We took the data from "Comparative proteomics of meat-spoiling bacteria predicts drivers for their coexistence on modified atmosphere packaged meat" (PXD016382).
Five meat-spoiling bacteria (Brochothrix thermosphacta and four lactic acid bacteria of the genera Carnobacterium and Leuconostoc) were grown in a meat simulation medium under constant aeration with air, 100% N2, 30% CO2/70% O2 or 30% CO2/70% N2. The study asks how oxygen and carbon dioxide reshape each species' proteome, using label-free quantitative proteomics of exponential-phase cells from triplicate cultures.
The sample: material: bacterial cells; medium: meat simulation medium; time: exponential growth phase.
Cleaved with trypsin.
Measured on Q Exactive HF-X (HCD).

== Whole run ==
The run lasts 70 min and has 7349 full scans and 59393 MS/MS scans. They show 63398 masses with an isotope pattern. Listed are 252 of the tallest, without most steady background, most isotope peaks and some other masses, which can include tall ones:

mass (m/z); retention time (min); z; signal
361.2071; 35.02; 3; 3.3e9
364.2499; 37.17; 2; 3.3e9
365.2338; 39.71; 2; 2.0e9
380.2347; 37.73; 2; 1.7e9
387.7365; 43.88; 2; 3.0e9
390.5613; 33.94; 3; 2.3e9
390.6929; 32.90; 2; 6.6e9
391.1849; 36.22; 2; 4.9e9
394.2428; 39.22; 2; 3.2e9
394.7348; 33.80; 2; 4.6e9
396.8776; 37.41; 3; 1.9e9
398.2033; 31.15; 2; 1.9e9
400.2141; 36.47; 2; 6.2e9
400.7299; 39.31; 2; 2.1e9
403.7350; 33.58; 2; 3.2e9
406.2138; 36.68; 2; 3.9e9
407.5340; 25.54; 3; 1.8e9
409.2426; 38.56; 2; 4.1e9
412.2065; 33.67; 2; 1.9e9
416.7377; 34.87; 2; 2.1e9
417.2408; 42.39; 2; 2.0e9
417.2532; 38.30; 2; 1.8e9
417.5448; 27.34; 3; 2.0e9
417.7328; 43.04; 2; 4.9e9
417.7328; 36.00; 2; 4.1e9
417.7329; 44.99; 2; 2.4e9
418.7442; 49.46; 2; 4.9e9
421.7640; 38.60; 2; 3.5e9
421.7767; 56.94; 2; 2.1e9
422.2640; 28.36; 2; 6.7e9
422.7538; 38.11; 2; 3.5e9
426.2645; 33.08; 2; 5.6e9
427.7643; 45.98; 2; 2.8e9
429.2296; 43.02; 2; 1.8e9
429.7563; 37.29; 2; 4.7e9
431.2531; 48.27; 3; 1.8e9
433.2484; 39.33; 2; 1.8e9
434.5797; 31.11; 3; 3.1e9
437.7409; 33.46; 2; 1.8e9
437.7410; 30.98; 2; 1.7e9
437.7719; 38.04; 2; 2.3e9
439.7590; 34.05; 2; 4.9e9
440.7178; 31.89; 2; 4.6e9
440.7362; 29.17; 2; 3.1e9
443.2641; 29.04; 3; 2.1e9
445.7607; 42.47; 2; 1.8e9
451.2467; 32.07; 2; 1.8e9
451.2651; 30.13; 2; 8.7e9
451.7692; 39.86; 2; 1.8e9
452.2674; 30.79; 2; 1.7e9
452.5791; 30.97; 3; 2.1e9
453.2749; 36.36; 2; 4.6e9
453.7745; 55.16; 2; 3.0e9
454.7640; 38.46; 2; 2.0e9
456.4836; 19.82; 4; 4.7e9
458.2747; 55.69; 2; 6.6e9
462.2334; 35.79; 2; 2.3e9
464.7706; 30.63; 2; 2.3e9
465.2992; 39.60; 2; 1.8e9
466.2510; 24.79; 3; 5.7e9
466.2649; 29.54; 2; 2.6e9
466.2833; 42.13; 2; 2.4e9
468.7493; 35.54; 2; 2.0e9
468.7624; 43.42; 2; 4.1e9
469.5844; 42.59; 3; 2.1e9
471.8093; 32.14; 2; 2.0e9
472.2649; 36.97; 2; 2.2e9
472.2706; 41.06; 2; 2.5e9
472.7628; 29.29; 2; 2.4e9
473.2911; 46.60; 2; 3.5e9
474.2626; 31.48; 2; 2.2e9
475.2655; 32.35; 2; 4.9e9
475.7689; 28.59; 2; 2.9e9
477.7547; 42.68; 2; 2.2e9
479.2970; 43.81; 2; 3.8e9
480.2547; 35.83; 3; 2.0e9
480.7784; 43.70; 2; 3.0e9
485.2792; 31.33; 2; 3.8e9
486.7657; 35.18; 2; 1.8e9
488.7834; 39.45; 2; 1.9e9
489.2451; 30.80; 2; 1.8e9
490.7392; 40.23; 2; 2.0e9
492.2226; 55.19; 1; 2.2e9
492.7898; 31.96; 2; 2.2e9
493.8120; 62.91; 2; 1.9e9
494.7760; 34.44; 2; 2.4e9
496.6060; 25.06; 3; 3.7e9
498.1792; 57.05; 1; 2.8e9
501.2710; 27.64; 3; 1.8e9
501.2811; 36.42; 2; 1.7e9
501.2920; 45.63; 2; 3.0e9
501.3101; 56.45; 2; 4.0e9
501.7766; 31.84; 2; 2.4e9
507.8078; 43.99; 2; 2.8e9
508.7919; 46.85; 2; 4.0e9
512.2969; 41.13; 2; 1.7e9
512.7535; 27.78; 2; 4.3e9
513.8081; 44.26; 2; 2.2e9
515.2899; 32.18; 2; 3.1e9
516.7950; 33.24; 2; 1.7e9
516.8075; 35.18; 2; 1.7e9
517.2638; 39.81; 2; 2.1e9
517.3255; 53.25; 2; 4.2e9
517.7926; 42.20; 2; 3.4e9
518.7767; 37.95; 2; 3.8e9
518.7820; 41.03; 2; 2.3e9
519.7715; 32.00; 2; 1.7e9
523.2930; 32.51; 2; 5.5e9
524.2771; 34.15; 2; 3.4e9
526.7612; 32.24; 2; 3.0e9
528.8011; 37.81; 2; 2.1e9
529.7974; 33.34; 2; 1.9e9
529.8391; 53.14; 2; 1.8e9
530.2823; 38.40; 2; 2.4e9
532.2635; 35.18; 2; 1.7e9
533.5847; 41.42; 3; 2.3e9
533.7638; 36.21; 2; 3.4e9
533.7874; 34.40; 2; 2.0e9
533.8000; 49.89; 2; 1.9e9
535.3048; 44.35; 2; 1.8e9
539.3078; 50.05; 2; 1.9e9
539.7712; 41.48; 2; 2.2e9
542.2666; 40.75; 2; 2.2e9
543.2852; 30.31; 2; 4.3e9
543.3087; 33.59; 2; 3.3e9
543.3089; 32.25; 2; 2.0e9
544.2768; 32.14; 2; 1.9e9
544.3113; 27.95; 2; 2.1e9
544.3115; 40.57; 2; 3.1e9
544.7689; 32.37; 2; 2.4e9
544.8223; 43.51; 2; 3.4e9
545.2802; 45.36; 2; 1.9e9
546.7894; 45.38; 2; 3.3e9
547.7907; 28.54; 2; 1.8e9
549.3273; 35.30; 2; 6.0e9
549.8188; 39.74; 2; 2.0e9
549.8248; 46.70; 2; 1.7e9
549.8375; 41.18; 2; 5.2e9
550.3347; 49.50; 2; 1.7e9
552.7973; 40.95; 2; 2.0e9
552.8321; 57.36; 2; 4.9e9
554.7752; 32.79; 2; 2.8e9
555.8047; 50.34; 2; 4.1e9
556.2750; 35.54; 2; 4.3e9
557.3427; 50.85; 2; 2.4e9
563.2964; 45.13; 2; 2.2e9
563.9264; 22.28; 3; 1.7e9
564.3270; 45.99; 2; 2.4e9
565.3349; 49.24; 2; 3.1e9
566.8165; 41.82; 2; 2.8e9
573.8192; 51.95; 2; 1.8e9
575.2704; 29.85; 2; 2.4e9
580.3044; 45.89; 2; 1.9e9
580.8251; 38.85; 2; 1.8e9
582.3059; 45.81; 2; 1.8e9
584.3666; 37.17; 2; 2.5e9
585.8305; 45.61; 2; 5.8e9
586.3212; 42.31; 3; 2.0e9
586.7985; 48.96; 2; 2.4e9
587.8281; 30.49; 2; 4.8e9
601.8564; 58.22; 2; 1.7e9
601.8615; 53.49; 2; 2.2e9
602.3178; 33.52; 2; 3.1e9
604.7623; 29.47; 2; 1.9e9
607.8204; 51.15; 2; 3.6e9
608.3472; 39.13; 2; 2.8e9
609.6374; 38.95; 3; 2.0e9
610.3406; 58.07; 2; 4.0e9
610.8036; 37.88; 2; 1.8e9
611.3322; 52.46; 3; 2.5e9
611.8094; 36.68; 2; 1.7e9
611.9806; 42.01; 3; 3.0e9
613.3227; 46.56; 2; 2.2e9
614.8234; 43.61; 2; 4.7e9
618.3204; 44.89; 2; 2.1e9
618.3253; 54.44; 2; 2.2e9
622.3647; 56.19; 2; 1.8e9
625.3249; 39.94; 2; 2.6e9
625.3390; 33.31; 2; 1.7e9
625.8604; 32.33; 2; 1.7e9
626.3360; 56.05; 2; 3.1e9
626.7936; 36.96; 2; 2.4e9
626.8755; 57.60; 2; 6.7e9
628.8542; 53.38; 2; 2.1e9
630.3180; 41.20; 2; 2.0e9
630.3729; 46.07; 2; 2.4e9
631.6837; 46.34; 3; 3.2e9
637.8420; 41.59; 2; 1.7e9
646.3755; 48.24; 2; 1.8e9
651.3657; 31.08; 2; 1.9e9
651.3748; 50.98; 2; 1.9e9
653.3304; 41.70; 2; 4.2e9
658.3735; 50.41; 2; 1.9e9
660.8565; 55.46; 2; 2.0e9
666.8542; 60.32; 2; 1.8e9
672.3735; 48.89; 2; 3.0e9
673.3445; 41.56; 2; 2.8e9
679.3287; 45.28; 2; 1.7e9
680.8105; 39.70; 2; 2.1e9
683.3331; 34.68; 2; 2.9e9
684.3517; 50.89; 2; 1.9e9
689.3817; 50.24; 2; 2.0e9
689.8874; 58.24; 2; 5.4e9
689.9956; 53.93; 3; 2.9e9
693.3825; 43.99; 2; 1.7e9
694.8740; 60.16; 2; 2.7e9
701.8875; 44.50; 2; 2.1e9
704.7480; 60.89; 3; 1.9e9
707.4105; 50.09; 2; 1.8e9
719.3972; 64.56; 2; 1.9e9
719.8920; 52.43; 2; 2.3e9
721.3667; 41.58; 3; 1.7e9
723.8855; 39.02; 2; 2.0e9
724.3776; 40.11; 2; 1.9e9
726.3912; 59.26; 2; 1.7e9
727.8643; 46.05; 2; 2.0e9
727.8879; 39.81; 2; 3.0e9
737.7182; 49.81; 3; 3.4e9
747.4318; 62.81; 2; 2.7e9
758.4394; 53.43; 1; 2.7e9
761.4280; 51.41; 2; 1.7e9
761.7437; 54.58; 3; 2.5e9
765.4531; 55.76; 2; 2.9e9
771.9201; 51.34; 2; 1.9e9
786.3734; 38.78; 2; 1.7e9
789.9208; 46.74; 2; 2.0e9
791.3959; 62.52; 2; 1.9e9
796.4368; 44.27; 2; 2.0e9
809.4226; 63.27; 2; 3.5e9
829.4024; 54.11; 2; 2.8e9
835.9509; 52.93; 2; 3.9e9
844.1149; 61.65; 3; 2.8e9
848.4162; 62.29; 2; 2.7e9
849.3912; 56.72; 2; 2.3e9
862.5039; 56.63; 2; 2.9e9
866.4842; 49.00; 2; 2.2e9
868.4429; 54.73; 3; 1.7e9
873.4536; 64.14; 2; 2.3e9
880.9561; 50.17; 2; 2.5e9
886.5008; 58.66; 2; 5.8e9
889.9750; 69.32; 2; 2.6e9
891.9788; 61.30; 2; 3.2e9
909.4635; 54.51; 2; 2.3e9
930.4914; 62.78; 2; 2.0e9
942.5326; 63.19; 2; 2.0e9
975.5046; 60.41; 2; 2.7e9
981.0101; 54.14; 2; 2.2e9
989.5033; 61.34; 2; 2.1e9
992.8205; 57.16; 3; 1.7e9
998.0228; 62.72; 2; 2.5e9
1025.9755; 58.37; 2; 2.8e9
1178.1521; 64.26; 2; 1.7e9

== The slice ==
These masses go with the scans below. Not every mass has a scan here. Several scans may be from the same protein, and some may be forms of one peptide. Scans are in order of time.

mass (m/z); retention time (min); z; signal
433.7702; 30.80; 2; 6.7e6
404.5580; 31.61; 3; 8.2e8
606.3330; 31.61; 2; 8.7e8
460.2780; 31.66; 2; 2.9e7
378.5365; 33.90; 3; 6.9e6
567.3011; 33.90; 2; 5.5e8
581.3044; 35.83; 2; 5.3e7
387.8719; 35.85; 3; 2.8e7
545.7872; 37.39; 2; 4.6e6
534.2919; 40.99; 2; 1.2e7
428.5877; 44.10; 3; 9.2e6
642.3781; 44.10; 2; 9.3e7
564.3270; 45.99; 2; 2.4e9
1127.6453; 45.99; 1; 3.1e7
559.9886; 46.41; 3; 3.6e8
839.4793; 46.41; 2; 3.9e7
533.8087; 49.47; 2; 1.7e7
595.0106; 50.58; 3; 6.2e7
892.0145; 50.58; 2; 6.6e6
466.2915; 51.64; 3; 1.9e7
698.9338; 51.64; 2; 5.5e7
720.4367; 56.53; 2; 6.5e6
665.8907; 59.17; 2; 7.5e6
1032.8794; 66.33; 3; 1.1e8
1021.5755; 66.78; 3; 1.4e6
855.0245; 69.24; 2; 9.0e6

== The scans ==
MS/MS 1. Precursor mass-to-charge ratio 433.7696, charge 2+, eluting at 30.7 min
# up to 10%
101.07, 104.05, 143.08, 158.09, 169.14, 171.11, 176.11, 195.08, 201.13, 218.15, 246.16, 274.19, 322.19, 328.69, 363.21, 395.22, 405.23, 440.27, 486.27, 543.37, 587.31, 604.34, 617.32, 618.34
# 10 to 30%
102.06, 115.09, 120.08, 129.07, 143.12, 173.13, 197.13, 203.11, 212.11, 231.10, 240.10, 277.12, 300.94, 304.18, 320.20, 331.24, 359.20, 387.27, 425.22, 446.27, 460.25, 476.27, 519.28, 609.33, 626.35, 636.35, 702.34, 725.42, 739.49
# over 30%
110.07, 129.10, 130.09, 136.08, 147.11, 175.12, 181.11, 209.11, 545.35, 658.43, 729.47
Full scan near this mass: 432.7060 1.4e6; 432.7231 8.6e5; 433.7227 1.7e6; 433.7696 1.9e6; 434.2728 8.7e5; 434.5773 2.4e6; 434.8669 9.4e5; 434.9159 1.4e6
Peaks accounted for: 175.12 -> y1 +R, 446.27 -> y4 +ASI, 545.35 -> y5 +V, 658.43 -> y6 +I, 729.47 -> y7 +A, 209.11 -> b2 +HA, 322.19 -> b3 +I, 158.09 -> y1-NH3, 304.18 -> b3-H2O, 181.11 -> a2, 110.07 -> imm. H
Call: HAIVASIR
Assignment confidence: high
Close rivals: none close

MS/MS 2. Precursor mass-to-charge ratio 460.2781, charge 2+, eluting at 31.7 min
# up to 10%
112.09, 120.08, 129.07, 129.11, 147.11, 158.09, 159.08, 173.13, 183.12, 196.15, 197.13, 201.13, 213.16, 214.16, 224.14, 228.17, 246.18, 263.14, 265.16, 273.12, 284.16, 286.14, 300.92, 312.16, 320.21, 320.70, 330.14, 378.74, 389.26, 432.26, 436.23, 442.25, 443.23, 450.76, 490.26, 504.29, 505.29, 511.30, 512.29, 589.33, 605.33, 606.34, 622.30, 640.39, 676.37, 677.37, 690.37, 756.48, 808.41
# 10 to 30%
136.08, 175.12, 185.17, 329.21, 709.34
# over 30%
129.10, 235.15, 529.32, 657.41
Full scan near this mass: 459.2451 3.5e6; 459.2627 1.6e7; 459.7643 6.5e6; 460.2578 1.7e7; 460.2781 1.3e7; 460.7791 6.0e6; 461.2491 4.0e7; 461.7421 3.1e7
Peaks accounted for: 175.12 -> y1 +R, 432.26 -> y4 +SVA, 529.32 -> y5 +P, 265.16 -> y5²⁺, 657.41 -> y6 +K, 329.21 -> y6²⁺, 756.48 -> y7 +V, 378.74 -> y7²⁺, 263.14 -> b2 +YV, 158.09 -> y1-NH3, 511.30 -> y5-H2O, 512.29 -> y5-NH3, 640.39 -> y6-NH3, 320.21 -> y6-H2O²⁺, 320.70 -> y6-NH3²⁺, 235.15 -> a2, 228.17 -> int. VK, 284.16 -> int. PSV, 112.09 -> imm. R-NH3, 136.08 -> imm. Y
Call: YVKPSVAR
Assignment confidence: high
Close rivals: none close

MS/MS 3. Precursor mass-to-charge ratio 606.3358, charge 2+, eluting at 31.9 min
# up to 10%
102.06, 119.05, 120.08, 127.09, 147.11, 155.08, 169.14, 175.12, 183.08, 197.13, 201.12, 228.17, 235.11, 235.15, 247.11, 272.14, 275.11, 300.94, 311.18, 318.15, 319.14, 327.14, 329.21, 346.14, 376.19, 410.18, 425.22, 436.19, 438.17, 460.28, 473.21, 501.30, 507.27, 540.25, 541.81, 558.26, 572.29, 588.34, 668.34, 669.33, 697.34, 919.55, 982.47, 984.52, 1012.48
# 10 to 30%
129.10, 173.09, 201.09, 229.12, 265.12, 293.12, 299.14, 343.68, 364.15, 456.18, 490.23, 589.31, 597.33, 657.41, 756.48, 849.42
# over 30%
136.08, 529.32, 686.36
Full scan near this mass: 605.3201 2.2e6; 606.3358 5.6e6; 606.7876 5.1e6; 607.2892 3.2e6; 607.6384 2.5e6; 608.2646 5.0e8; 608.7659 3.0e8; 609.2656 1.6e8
Against scan 2, this peptide measures about 292.12 Da heavier. The peaks in common include scan 2's y1, y5, y6, y6²⁺ and y7.
Peaks accounted for: 175.12 -> y1 +R, 529.32 -> y5, 657.41 -> y6 +K, 329.21 -> y6²⁺, 756.48 -> y7 +V, 919.55 -> y8 +Y, 460.28 -> y8²⁺, 541.81 -> y9²⁺ +Y, 293.12 -> b2 +EY, 456.18 -> b3 +Y, 275.11 -> b2-H2O, 438.17 -> b3-H2O, 849.42 -> b7-H2O, 425.22 -> b7-H2O²⁺, 102.06 -> a1, 265.12 -> a2, 597.33 -> p-H2O²⁺, 228.17 -> int. VK, 299.14 -> int. YY-CO, 327.14 -> int. YY, 136.08 -> imm. Y
Call: EYYVKPSVAR
Assignment confidence: high
Close rivals: none close
Probably co-isolated: EAYYPVNNDK, 2+, precursor 606.79. Ions: 147.11 -> y1, 201.09 -> b2, 364.15 -> b3, 376.19 -> y3, 490.23 -> y4, 686.36 -> y6, 1012.48 -> y8

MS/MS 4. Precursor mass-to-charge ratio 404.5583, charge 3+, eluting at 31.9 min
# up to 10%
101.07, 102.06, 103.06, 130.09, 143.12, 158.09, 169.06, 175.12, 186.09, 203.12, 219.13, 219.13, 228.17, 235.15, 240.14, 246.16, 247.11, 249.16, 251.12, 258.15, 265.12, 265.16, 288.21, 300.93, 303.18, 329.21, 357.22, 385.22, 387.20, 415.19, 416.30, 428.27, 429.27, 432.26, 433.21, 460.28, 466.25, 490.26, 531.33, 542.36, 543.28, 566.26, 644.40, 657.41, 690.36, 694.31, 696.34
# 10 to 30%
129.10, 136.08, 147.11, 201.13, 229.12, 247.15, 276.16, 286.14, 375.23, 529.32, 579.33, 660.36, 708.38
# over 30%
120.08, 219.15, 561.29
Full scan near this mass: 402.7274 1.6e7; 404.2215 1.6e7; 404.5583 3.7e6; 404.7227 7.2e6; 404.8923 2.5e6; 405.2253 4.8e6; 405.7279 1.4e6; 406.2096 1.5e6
Same neutral mass as scan 3, in a different charge state and at about the same time. Shared peaks include that scan's y1, y5, y6, y6²⁺ and y8²⁺.
Peaks accounted for: 175.12 -> y1 +R, 246.16 -> y2 +A, 432.26 -> y4 +SV, 529.32 -> y5 +P, 265.16 -> y5²⁺, 657.41 -> y6 +K, 329.21 -> y6²⁺, 460.28 -> y8²⁺ +YV, 158.09 -> y1-NH3, 102.06 -> a1, 265.12 -> a2, 136.08 -> imm. Y
Call: EYYVKPSVAR
Assignment confidence: fairly high
Close rivals: none close

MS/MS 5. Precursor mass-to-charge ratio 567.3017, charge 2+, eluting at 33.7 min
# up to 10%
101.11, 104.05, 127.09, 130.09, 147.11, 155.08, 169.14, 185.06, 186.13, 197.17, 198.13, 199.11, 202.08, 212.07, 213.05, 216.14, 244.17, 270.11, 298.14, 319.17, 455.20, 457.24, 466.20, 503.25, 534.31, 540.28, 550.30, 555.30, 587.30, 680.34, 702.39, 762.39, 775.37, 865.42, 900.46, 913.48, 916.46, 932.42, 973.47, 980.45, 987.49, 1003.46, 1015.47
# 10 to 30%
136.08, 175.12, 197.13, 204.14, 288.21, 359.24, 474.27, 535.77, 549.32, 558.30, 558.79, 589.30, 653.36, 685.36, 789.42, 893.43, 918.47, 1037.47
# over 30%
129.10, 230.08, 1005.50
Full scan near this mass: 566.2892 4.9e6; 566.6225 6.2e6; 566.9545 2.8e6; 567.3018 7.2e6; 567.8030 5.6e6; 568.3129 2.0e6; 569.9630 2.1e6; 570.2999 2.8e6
Peaks accounted for: 175.12 -> y1 +R, 288.21 -> y2 +L, 359.24 -> y3 +A, 474.27 -> y4 +D, 589.30 -> y5 +D, 702.39 -> y6 +L, 789.42 -> y7 +S, 918.47 -> y8 +E, 1005.50 -> y9 +S, 503.25 -> y9²⁺, 216.14 -> b2 +KS, 457.24 -> y4-NH3, 685.36 -> y6-NH3, 900.46 -> y8-H2O, 987.49 -> y9-H2O, 198.13 -> b2-H2O, 199.11 -> b2-NH3, 101.11 -> a1, 558.30 -> p-H2O²⁺, 558.79 -> p-NH3²⁺
Call: KSESLDDALR
Assignment confidence: high
Close rivals: none close

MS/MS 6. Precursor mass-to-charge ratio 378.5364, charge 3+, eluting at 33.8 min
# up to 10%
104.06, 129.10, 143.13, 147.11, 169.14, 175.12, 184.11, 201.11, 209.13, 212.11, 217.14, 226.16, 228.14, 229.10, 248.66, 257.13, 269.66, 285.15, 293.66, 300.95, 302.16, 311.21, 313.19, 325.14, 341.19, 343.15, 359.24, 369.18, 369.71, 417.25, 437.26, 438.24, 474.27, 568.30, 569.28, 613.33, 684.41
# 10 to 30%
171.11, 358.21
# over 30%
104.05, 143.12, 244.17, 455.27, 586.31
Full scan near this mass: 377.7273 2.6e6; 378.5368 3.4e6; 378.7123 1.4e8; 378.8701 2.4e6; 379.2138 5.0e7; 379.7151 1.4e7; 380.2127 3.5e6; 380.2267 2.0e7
Peaks accounted for: no ion series assigned
Call: no peptide assigned

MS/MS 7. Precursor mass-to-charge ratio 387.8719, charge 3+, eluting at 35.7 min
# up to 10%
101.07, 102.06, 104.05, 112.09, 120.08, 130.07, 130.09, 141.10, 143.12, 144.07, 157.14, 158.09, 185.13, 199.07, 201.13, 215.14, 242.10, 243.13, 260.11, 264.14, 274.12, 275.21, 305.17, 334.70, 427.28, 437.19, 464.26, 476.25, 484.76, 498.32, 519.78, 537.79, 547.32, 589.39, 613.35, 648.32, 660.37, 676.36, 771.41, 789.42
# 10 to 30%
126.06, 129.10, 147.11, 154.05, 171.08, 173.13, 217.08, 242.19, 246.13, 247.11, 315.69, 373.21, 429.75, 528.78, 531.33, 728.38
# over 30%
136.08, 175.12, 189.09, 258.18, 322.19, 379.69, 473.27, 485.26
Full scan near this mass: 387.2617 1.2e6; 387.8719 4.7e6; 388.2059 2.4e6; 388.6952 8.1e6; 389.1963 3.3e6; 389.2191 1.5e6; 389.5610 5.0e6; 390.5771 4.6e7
Peaks accounted for: 175.12 -> y1 +R, 258.18 -> y4²⁺ +ALR, 315.69 -> y5²⁺ +D, 373.21 -> y6²⁺ +D, 429.75 -> y7²⁺ +L, 473.27 -> y8²⁺ +S, 537.79 -> y9²⁺ +E, 217.08 -> b2 +SE, 158.09 -> y1-NH3, 427.28 -> y3-NH3, 498.32 -> y4-NH3, 613.35 -> y5-NH3, 728.38 -> y6-NH3, 464.26 -> y8-H2O²⁺, 528.78 -> y9-H2O²⁺, 199.07 -> b2-H2O, 189.09 -> a2, 157.14 -> int. AL-CO, 173.13 -> int. SL-CO, 185.13 -> int. AL, 201.13 -> int. SL, 102.06 -> imm. E, 112.09 -> imm. R-NH3
Call: SESLDDALRR
Assignment confidence: high
Close rivals: none close

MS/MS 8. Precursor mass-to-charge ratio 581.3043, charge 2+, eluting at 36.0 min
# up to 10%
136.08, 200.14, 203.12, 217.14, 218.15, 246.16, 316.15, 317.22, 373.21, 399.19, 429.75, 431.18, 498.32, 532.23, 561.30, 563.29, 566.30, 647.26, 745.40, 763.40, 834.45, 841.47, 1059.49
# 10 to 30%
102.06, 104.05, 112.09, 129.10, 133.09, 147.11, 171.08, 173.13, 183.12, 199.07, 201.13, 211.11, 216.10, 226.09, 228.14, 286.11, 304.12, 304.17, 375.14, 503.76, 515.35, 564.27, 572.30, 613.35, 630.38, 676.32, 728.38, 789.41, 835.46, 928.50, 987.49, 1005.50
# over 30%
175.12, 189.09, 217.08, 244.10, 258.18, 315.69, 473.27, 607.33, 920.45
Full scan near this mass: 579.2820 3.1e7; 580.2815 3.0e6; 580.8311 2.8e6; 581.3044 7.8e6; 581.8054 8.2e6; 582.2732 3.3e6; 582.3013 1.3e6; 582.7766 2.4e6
Same neutral mass as scan 7, at another charge and at about the same time. The peaks in common include scan 7's b2, y1, y5²⁺, y6²⁺, y7²⁺ and y8²⁺.
Peaks accounted for: 175.12 -> y1 +R, 515.35 -> y4 +ALR, 630.38 -> y5 +D, 315.69 -> y5²⁺, 745.40 -> y6 +D, 373.21 -> y6²⁺, 429.75 -> y7²⁺ +L, 473.27 -> y8²⁺ +S, 217.08 -> b2 +SE, 304.12 -> b3 +S, 532.23 -> b5 +LD, 647.26 -> b6 +D, 987.49 -> b9 +ALR, 498.32 -> y4-NH3, 613.35 -> y5-NH3, 728.38 -> y6-NH3, 841.47 -> y7-NH3, 928.50 -> y8-NH3, 199.07 -> b2-H2O, 286.11 -> b3-H2O, 399.19 -> b4-H2O, 189.09 -> a2, 572.30 -> p-H2O²⁺, 173.13 -> int. SL-CO, 183.12 -> int. SL-H2O, 201.13 -> int. SL, 316.15 -> int. SLD, 431.18 -> int. SLDD, 102.06 -> imm. E, 112.09 -> imm. R-NH3
Call: SESLDDALRR
Assignment confidence: high
Close rivals: none close
Probably co-isolated: NEMIDEDVAK, 2+, precursor 582.27. Ions: 147.11 -> y1, 218.15 -> y2, 244.10 -> b2, 317.22 -> y3, 375.14 -> b3, 561.30 -> y5, 676.32 -> y6, 789.41 -> y7, 920.45 -> y8

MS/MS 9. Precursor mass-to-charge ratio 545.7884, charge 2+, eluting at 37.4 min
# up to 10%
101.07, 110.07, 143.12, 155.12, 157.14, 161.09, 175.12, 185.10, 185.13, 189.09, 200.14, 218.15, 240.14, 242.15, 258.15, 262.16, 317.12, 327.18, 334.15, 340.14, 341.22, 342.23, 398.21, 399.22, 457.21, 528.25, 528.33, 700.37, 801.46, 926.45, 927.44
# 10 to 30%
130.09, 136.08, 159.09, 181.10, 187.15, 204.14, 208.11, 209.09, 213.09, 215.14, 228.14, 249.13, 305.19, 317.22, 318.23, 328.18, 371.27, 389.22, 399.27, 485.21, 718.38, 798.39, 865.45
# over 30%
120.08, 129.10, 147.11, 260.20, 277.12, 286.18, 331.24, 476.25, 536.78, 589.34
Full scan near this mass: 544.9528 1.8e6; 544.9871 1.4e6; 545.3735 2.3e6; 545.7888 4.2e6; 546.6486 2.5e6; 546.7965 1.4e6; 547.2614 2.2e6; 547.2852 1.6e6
Peaks accounted for: 147.11 -> y1 +K, 389.22 -> y4 +GGQ, 476.25 -> y5 +S, 589.34 -> y6 +L, 718.38 -> y7 +E, 865.45 -> y8 +F, 129.10 -> y1-H2O, 130.09 -> y1-NH3, 258.15 -> y2-NH3, 700.37 -> y7-H2O, 208.11 -> b2-H2O, 209.09 -> b2-NH3, 485.21 -> b4-NH3, 798.39 -> b8-H2O, 926.45 -> b9-H2O, 927.44 -> b9-NH3, 101.07 -> a1, 536.78 -> p-H2O²⁺, 249.13 -> int. FE-CO, 277.12 -> int. FE, 120.08 -> imm. F
Call: QPFELSGGQK
Assignment confidence: high
Close rivals: none close

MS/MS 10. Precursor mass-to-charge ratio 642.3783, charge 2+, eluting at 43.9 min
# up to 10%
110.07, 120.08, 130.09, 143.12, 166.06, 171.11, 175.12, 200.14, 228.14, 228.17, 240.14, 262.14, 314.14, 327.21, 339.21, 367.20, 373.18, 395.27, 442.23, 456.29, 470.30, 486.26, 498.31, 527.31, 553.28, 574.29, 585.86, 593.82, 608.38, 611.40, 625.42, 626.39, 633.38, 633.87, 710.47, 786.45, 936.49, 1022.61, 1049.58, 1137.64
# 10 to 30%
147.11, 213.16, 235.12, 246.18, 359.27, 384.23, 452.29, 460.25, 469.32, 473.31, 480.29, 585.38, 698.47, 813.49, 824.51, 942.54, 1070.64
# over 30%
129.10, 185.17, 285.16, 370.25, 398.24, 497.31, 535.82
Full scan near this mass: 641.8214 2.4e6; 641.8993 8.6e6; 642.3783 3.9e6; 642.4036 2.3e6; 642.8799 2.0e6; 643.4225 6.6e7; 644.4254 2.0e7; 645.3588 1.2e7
Peaks accounted for: 147.11 -> y1 +K, 262.14 -> y2 +D, 460.25 -> y4 +PT, 574.29 -> y5 +N, 786.45 -> y7 +IV, 498.31 -> b4, 611.40 -> b5 +I, 710.47 -> b6 +V, 824.51 -> b7 +N, 1022.61 -> b9 +PT, 1137.64 -> b10 +D, 129.10 -> y1-H2O, 130.09 -> y1-NH3, 442.23 -> y4-H2O, 633.38 -> p-H2O²⁺, 633.87 -> p-NH3²⁺
Call: RLIDIVNPTDK
Assignment confidence: fairly high
Close rivals: none close

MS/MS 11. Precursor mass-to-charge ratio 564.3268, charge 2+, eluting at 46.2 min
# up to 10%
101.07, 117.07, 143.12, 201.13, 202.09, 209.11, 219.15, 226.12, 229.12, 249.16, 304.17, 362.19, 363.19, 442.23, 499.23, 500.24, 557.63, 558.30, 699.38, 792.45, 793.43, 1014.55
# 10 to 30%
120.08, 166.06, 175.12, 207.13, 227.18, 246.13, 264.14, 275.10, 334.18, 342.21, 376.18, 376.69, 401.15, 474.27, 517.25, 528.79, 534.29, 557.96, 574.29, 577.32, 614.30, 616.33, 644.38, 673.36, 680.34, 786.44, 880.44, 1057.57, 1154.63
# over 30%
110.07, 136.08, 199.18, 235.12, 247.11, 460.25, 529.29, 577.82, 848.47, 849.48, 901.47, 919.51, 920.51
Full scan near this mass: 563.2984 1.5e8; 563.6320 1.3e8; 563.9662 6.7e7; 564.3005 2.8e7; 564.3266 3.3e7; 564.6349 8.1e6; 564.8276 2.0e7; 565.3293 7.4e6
Against scan 10, this peptide measures about 156.10 Da lighter. Recurring here: that scan's y4, y5 and y7. Shifted by that mass: scan 10's b4 to 342.21 (b3 here).
Peaks accounted for: 363.19 -> y3 +TDK, 460.25 -> y4 +P, 574.29 -> y5 +N, 673.36 -> y6 +V, 786.44 -> y7 +I, 901.47 -> y8 +D, 1014.55 -> y9 +I, 227.18 -> b2 +LI, 342.21 -> b3 +D, 442.23 -> y4-H2O, 849.48 -> b8-NH3, 199.18 -> a2
Call: LIDIVNPTDK
Assignment confidence: high
Close rivals: none close
Probably co-isolated: QYGSVPHAGFGLGLER, 3+, precursor 563.30. Ions: 175.12 -> y1, 304.17 -> y2, 474.27 -> y4, 644.38 -> y6, 848.47 -> y8, 919.51 -> y9

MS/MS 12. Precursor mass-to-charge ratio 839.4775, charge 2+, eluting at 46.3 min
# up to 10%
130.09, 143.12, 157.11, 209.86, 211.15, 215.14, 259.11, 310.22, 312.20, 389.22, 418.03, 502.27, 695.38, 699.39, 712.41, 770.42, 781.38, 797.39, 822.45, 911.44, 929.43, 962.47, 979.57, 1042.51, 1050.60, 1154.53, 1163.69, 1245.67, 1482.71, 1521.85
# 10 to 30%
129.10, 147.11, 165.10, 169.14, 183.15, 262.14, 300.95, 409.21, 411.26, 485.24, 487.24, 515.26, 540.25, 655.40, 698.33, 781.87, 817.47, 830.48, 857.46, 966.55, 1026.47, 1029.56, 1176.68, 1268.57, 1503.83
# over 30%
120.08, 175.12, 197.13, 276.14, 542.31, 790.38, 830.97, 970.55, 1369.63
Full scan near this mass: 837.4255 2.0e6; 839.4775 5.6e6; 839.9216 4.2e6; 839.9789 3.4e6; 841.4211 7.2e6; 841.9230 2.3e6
Peaks accounted for: 175.12 -> y1 +R, 502.27 -> y4 +PTE, 712.41 -> y6 +PL, 979.57 -> y9 +GPI, 1050.60 -> y10 +A, 1163.69 -> y11 +I, 1521.85 -> y15, 515.26 -> b5, 699.39 -> b7 +IA, 966.55 -> b10 +GPI, 1176.68 -> b12 +PL, 1503.83 -> b15 +PTE, 157.11 -> y1-H2O, 485.24 -> y4-NH3, 695.38 -> y6-NH3, 830.48 -> p-H2O²⁺, 830.97 -> p-NH3²⁺, 312.20 -> int. LPT
Call: RTGAEIAGPIPLPTER
Assignment confidence: fairly high
Close rivals: none close
Probably co-isolated: VPITNQDNVGTMFDK, 2+, precursor 839.92. Ions: 147.11 -> y1, 197.13 -> b2, 262.14 -> y2, 310.22 -> b3, 409.21 -> y3, 411.26 -> b4, 698.33 -> y6, 797.39 -> y7, 911.44 -> y8, 1026.47 -> y9, 1154.53 -> y10, 1268.57 -> y11, 1369.63 -> y12, 1482.71 -> y13

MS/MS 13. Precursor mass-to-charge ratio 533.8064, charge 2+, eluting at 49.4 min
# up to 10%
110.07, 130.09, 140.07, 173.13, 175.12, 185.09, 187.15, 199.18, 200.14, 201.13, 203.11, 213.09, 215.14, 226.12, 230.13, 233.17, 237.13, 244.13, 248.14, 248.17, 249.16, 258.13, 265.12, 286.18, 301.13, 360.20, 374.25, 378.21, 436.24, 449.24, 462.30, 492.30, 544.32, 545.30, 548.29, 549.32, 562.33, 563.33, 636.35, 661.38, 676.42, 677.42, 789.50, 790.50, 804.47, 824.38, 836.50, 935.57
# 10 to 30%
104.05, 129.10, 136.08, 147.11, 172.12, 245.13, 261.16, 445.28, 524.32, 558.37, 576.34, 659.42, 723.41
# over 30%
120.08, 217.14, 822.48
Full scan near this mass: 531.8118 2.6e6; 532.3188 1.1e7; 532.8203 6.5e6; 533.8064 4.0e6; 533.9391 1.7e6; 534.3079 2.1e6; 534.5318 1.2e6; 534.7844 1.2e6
Peaks accounted for: 147.11 -> y1 +K, 261.16 -> y2 +N, 374.25 -> y3 +L, 445.28 -> y4 +A, 558.37 -> y5 +L, 659.42 -> y6 +T, 822.48 -> y7 +Y, 935.57 -> y8 +L, 245.13 -> b2 +ML, 129.10 -> y1-H2O, 130.09 -> y1-NH3, 244.13 -> y2-NH3, 804.47 -> y7-H2O, 217.14 -> a2, 187.15 -> int. TL-CO, 215.14 -> int. TL, 237.13 -> int. YT-CO, 265.12 -> int. YT, 286.18 -> int. TLA, 360.20 -> int. LYT-H2O, 378.21 -> int. LYT, 449.24 -> int. YTLA, 104.05 -> imm. M, 136.08 -> imm. Y
Call: MLYTLALNK
Assignment confidence: high
Close rivals: none close

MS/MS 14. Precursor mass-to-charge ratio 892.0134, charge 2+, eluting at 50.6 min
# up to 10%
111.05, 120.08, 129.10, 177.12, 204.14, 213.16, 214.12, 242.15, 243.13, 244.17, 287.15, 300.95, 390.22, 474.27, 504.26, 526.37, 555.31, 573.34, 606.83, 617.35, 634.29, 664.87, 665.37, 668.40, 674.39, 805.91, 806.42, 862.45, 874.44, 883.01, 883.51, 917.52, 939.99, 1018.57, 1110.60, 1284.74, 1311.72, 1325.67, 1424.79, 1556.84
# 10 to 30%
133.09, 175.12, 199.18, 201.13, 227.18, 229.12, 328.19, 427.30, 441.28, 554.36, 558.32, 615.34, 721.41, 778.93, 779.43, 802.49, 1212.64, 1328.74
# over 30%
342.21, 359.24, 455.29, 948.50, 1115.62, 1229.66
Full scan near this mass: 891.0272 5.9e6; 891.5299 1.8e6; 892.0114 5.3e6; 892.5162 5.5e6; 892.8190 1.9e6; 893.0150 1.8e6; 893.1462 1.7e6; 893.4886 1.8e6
Compared with scan 11, this peptide measures about 655.37 Da heavier. The peaks in common include scan 11's b2 and b3. Shifted by that mass: scan 11's y3 to 1018.57 (y9 here), y4 to 1115.62 (y10 here), y5 to 1229.66 (y11 here), y6 to 1328.74 (y12 here), y8 to 1556.84 (y14 here).
Peaks accounted for: 175.12 -> y1 +R, 359.24 -> y3 +AL, 474.27 -> y4 +D, 573.34 -> y5 +V, 674.39 -> y6 +T, 802.49 -> y7 +K, 917.52 -> y8 +D, 1018.57 -> y9 +T, 1115.62 -> y10 +P, 558.32 -> y10²⁺, 1229.66 -> y11 +N, 615.34 -> y11²⁺, 1328.74 -> y12 +V, 664.87 -> y12²⁺, 721.41 -> y13²⁺ +I, 1556.84 -> y14 +D, 778.93 -> y14²⁺, 227.18 -> b2 +LI, 342.21 -> b3 +D, 455.29 -> b4 +I, 554.36 -> b5 +V, 668.40 -> b6 +N, 1424.79 -> b13, 1212.64 -> y11-NH3, 606.83 -> y11-NH3²⁺, 199.18 -> a2, 427.30 -> a4, 526.37 -> a5, 883.01 -> p-H2O²⁺, 883.51 -> p-NH3²⁺, 201.13 -> int. TV, 213.16 -> int. IV, 214.12 -> int. VN, 229.12 -> int. ID, 328.19 -> int. DIV, 441.28 -> int. IDIV, 665.37 -> y12²⁺ 13C, 779.43 -> y14²⁺ 13C
Call: LIDIVNPTDKTVDALR
Assignment confidence: high
Close rivals: none close

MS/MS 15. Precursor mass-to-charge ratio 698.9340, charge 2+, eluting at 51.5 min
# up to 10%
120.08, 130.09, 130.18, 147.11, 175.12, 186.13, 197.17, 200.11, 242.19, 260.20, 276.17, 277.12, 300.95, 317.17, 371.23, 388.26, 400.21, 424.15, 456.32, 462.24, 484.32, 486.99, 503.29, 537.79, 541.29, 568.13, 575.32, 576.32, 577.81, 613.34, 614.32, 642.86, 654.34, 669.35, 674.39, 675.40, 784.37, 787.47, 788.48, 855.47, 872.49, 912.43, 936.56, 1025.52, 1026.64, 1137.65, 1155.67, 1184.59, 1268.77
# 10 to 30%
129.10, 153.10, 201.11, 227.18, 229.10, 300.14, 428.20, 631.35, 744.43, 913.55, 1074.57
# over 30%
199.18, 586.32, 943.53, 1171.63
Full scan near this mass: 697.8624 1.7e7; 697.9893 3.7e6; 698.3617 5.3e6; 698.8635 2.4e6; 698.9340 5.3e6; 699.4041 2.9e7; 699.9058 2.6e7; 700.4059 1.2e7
Peaks accounted for: 147.11 -> y1 +K, 260.20 -> y2 +I, 913.55 -> y9, 1155.67 -> y11 +EL, 1268.77 -> y12 +L, 242.19 -> b2 +KL, 371.23 -> b3 +E, 484.32 -> b4 +L, 129.10 -> y1-H2O, 130.09 -> y1-NH3, 456.32 -> a4
Call: KLELPSGVAIEIK
Assignment confidence: fairly high
Close rivals: none close
Probably co-isolated: IIPMAQIQDQLK, 2+, precursor 699.40. Ions: 227.18 -> b2, 388.26 -> y3, 503.29 -> y4, 631.35 -> y5, 744.43 -> y6, 872.49 -> y7, 943.53 -> y8, 1074.57 -> y9, 1171.63 -> y10

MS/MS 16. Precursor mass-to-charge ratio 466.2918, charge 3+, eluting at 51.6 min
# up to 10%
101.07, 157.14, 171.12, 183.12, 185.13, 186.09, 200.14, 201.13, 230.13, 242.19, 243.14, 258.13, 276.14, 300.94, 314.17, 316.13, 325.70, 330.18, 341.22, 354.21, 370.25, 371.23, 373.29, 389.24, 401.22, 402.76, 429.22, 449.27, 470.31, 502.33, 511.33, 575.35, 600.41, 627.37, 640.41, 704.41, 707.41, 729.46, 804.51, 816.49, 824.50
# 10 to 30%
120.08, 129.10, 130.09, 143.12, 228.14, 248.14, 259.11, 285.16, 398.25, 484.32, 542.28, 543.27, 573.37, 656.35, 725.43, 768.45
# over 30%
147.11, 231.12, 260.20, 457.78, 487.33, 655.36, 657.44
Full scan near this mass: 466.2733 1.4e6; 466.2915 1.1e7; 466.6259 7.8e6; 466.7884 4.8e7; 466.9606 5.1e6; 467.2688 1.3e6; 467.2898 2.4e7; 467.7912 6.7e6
Same neutral mass as scan 15, in a different charge state and at about the same time. The peaks in common include that scan's b2, b3, b4, y1 and y2.
Peaks accounted for: 147.11 -> y1 +K, 260.20 -> y2 +I, 389.24 -> y3 +E, 502.33 -> y4 +I, 573.37 -> y5 +A, 729.46 -> y7 +GV, 816.49 -> y8 +S, 242.19 -> b2 +KL, 371.23 -> b3 +E, 484.32 -> b4 +L, 725.43 -> b7 +PSG, 824.50 -> b8 +V, 129.10 -> y1-H2O, 130.09 -> y1-NH3, 325.70 -> b6-H2O²⁺, 707.41 -> b7-H2O, 354.21 -> b7-H2O²⁺, 228.14 -> int. GVA, 314.17 -> int. AIE, 341.22 -> int. GVAI
Call: KLELPSGVAIEIK
Assignment confidence: high
Close rivals: none close
Probably co-isolated: QFGLNIIK, 2+, precursor 466.79. Ions: 276.14 -> b2, 373.29 -> y3, 487.33 -> y4, 600.41 -> y5, 657.44 -> y6, 804.51 -> y7

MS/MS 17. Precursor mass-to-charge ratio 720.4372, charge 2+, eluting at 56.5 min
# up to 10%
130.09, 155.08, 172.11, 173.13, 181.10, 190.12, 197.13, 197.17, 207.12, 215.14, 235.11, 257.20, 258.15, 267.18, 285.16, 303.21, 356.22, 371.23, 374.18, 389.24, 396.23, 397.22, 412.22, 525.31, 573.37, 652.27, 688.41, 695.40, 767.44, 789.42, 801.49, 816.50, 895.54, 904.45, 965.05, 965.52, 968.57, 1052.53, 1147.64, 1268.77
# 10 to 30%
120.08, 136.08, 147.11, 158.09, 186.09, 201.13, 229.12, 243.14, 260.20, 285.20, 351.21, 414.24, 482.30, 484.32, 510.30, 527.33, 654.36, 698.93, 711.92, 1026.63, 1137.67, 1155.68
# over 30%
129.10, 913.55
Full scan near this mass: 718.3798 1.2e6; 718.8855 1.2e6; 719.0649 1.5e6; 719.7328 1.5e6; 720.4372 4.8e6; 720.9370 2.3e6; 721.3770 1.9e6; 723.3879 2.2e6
Relative to scan 16, this peptide measures about 43.01 Da heavier. Recurring here: that scan's y1, y2, y3, y5 and y8. Shifted by that mass: that scan's b2 to 285.20, b3 to 414.24, b4 to 527.33.
Peaks accounted for: 147.11 -> y1 +K, 260.20 -> y2 +I, 389.24 -> y3 +E, 573.37 -> y5 +AI, 816.50 -> y8 +SGV, 913.55 -> y9 +P, 1026.63 -> y10 +L, 1155.68 -> y11 +E, 1268.77 -> y12 +L, 172.11 -> b1 +[Carbamyl]-K, 285.20 -> b2 +L, 414.24 -> b3 +E, 527.33 -> b4 +L, 129.10 -> y1-H2O, 130.09 -> y1-NH3, 371.23 -> y3-H2O, 484.32 -> y4-H2O, 895.54 -> y9-H2O, 1137.67 -> y11-H2O, 267.18 -> b2-H2O, 396.23 -> b3-H2O, 397.22 -> b3-NH3, 510.30 -> b4-NH3, 257.20 -> a2, 711.92 -> p-NH3²⁺, 215.14 -> int. LE-CO, 243.14 -> int. LE, 356.22 -> int. LEL, 412.22 -> int. PSGVA, 525.31 -> int. PSGVAI
Call: [Carbamyl]-KLELPSGVAIEIK
Assignment confidence: fairly high
Close rivals: none close

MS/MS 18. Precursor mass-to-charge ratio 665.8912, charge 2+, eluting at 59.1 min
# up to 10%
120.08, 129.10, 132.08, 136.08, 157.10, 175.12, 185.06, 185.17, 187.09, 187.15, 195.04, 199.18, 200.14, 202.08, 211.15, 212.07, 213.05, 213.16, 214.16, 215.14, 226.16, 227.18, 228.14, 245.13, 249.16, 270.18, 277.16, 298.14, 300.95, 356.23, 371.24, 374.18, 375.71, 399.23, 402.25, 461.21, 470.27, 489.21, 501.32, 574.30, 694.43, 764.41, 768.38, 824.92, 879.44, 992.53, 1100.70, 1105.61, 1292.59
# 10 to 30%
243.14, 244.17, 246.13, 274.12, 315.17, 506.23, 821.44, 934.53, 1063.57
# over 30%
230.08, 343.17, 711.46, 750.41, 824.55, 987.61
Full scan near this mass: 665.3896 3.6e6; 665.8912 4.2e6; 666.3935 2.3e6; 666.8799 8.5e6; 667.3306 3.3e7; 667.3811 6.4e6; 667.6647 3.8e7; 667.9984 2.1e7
Peaks accounted for: 175.12 -> y1 +R, 402.25 -> y3 +LN, 501.32 -> y4 +V, 711.46 -> y6 +PL, 824.55 -> y7 +L, 987.61 -> y8 +Y, 1100.70 -> y9 +I, 230.08 -> b2 +DN, 343.17 -> b3 +I, 506.23 -> b4 +Y, 694.43 -> y6-NH3, 212.07 -> b2-H2O, 213.05 -> b2-NH3, 489.21 -> b4-NH3, 202.08 -> a2, 315.17 -> a3, 185.17 -> int. LV-CO, 200.14 -> int. NI-CO, 211.15 -> int. LP, 213.16 -> int. LV, 228.14 -> int. NI, 249.16 -> int. IY-CO, 277.16 -> int. IY, 136.08 -> imm. Y
Call: DNIYLPLVLNR picked at isotope +1
Assignment confidence: high
Close rivals: none close

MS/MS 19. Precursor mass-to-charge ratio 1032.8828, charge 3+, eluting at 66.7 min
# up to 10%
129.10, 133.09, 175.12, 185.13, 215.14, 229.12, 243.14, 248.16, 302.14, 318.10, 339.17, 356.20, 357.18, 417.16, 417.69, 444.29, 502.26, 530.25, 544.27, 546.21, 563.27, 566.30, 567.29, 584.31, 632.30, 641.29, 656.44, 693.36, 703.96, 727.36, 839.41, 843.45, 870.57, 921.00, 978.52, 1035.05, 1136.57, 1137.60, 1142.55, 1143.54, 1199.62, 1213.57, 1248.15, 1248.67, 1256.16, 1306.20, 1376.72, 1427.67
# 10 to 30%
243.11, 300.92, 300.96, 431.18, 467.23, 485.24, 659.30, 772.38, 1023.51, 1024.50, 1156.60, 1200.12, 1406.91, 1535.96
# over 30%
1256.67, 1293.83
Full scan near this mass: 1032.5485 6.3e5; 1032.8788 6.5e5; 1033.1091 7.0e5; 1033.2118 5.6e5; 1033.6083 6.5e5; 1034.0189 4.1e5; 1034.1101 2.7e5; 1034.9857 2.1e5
Peaks accounted for: no ion series assigned
Call: unidentified

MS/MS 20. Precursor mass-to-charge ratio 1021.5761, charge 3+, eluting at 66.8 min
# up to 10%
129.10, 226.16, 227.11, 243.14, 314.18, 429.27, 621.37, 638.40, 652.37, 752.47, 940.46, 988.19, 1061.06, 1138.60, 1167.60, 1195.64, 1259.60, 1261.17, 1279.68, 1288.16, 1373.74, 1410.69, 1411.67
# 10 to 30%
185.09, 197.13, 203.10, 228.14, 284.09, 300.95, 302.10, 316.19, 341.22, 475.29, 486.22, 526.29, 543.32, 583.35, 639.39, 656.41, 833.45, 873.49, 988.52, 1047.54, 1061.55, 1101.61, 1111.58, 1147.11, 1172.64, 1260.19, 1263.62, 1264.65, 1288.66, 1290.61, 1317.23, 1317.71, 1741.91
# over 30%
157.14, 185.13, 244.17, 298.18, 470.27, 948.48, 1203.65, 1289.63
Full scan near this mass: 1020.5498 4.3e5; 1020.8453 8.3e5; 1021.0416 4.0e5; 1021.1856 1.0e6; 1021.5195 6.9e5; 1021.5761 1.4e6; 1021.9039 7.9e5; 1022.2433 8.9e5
Peaks accounted for: 475.29 -> y4, 873.49 -> y8, 988.52 -> y9 +N[Deamidated], 1101.61 -> y10 +L, 1172.64 -> y11 +A, 1741.91 -> y17, 1061.06 -> y20²⁺ +LEH, 1111.58 -> y21²⁺ +T, 1147.11 -> y22²⁺ +A, 1203.65 -> y23²⁺ +L, 1260.19 -> y24²⁺ +I, 1317.23 -> y25²⁺ +N, 1373.74 -> y26²⁺ +L, 203.10 -> b2 +TT, 316.19 -> b3 +L, 429.27 -> b4 +L, 543.32 -> b5 +N, 656.41 -> b6 +I, 129.10 -> y1-H2O, 1138.60 -> y22-NH3²⁺, 185.09 -> b2-H2O, 298.18 -> b3-H2O, 526.29 -> b5-NH3, 638.40 -> b6-H2O, 639.39 -> b6-NH3, 752.47 -> b7-NH3, 652.37 -> b12-NH3²⁺, 341.22 -> int. LLN
Call: TTLLNILATLEHPTNGTVALN[Deamidated]GNNITNIK picked at isotope +1
Assignment confidence: fairly high
Close rivals: none close

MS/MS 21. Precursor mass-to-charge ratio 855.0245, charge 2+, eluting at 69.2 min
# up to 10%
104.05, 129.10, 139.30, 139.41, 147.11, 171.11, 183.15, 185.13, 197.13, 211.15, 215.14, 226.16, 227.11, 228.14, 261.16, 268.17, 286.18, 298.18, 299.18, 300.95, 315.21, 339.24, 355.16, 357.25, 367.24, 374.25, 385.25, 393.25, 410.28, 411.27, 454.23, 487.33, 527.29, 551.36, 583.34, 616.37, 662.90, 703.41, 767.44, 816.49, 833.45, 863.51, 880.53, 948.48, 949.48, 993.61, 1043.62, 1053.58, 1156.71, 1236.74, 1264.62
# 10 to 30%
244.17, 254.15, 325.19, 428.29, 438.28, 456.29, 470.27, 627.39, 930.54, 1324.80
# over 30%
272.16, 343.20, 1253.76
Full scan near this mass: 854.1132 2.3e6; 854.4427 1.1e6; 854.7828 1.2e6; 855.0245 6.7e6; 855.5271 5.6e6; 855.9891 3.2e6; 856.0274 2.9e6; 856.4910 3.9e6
Peaks accounted for: 147.11 -> y1 +K, 261.16 -> y2 +N, 374.25 -> y3 +L, 487.33 -> y4 +L, 616.37 -> y5 +E, 703.41 -> y6 +S, 816.49 -> y7 +I, 930.54 -> y8 +N, 1043.62 -> y9 +L, 1156.71 -> y10 +L, 1253.76 -> y11 +P, 627.39 -> y11²⁺, 1324.80 -> y12 +A, 662.90 -> y12²⁺, 171.11 -> b2 +IG, 272.16 -> b3 +T, 385.25 -> b4 +L, 456.29 -> b5 +A, 129.10 -> y1-H2O, 1236.74 -> y11-NH3, 254.15 -> b3-H2O, 367.24 -> b4-H2O, 438.28 -> b5-H2O, 244.17 -> a3, 357.25 -> a4, 428.29 -> a5, 183.15 -> int. PL-CO, 185.13 -> int. LA, 197.13 -> int. TL-H2O, 211.15 -> int. PL, 215.14 -> int. TL, 228.14 -> int. LN, 268.17 -> int. TLA-H2O, 286.18 -> int. TLA, 343.20 -> int. GTLA, 470.27 -> int. ELLN, 551.36 -> int. PLLNI
Call: IGTLAPLLNISELLNK
Assignment confidence: high
Close rivals: none close

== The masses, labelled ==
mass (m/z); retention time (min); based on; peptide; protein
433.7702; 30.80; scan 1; HAIVASIR; Amino acid permease (A0A9Q3XST9)
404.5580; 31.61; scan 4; EYYVKPSVAR; rpsU
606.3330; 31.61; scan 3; EYYVKPSVAR; rpsU
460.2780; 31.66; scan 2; YVKPSVAR; rpsU
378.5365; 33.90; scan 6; not assigned; -
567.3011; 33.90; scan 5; KSESLDDALR; rpsU
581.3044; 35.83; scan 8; SESLDDALRR; rpsU
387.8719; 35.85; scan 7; SESLDDALRR; rpsU
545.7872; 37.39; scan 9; QPFELSGGQK; ABC transporter ATP-binding protein (A0ABP2B8W6)
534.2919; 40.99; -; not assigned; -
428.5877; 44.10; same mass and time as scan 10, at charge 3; RLIDIVNPTDK; rpsJ
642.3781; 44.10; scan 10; RLIDIVNPTDK; rpsJ
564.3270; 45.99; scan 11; LIDIVNPTDK; rpsJ
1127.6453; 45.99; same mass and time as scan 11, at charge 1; LIDIVNPTDK; rpsJ
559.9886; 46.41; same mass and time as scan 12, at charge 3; RTGAEIAGPIPLPTER; rpsJ
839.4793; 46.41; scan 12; RTGAEIAGPIPLPTER; rpsJ
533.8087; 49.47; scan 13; MLYTLALNK; Amino acid permease (A0A9Q3XST9)
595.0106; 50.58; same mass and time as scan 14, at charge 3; LIDIVNPTDKTVDALR; rpsJ
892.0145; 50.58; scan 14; LIDIVNPTDKTVDALR; rpsJ
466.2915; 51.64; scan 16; KLELPSGVAIEIK; rpsJ
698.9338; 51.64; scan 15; KLELPSGVAIEIK; rpsJ
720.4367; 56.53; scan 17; [Carbamyl]-KLELPSGVAIEIK; rpsJ
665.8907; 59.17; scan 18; DNIYLPLVLNR picked at isotope +1; ABC transporter ATP-binding protein (A0ABP2B8W6)
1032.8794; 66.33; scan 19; not assigned; -
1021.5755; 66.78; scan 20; TTLLNILATLEHPTNGTVALN[Deamidated]GNNITNIK picked at isotope +1; ABC transporter ATP-binding protein (A0ABP2B8W6)
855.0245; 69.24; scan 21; IGTLAPLLNISELLNK; ABC transporter ATP-binding protein (A0ABP2B8W6)

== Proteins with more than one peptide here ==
- Scans 1 and 13: 2 peptides of Amino acid permease (C122C_1978, A0A9Q3XST9). These scans cover residues 232-239 and 310-318 of its 461 residues.
- Scans 2, 3, 4, 5, 7 and 8: 4 peptides of Small ribosomal subunit protein bS21 (rpsU, A0A9Q3SZP9). These scans cover residues 8-18 and 36-45 of its 61 residues.
- Scans 9, 18, 20 and 21: 4 peptides of ABC transporter ATP-binding protein (C122C_1710, A0ABP2B8W6). These scans cover residues 49-77, 106-116 and 126-151 of its 251 residues.
- Scans 10, 11, 12, 14, 15, 16 and 17: 5 peptides of Small ribosomal subunit protein uS10 (rpsJ, A0A9Q3SUQ7). These scans cover residues 31-46 and 72-101 of its 102 residues.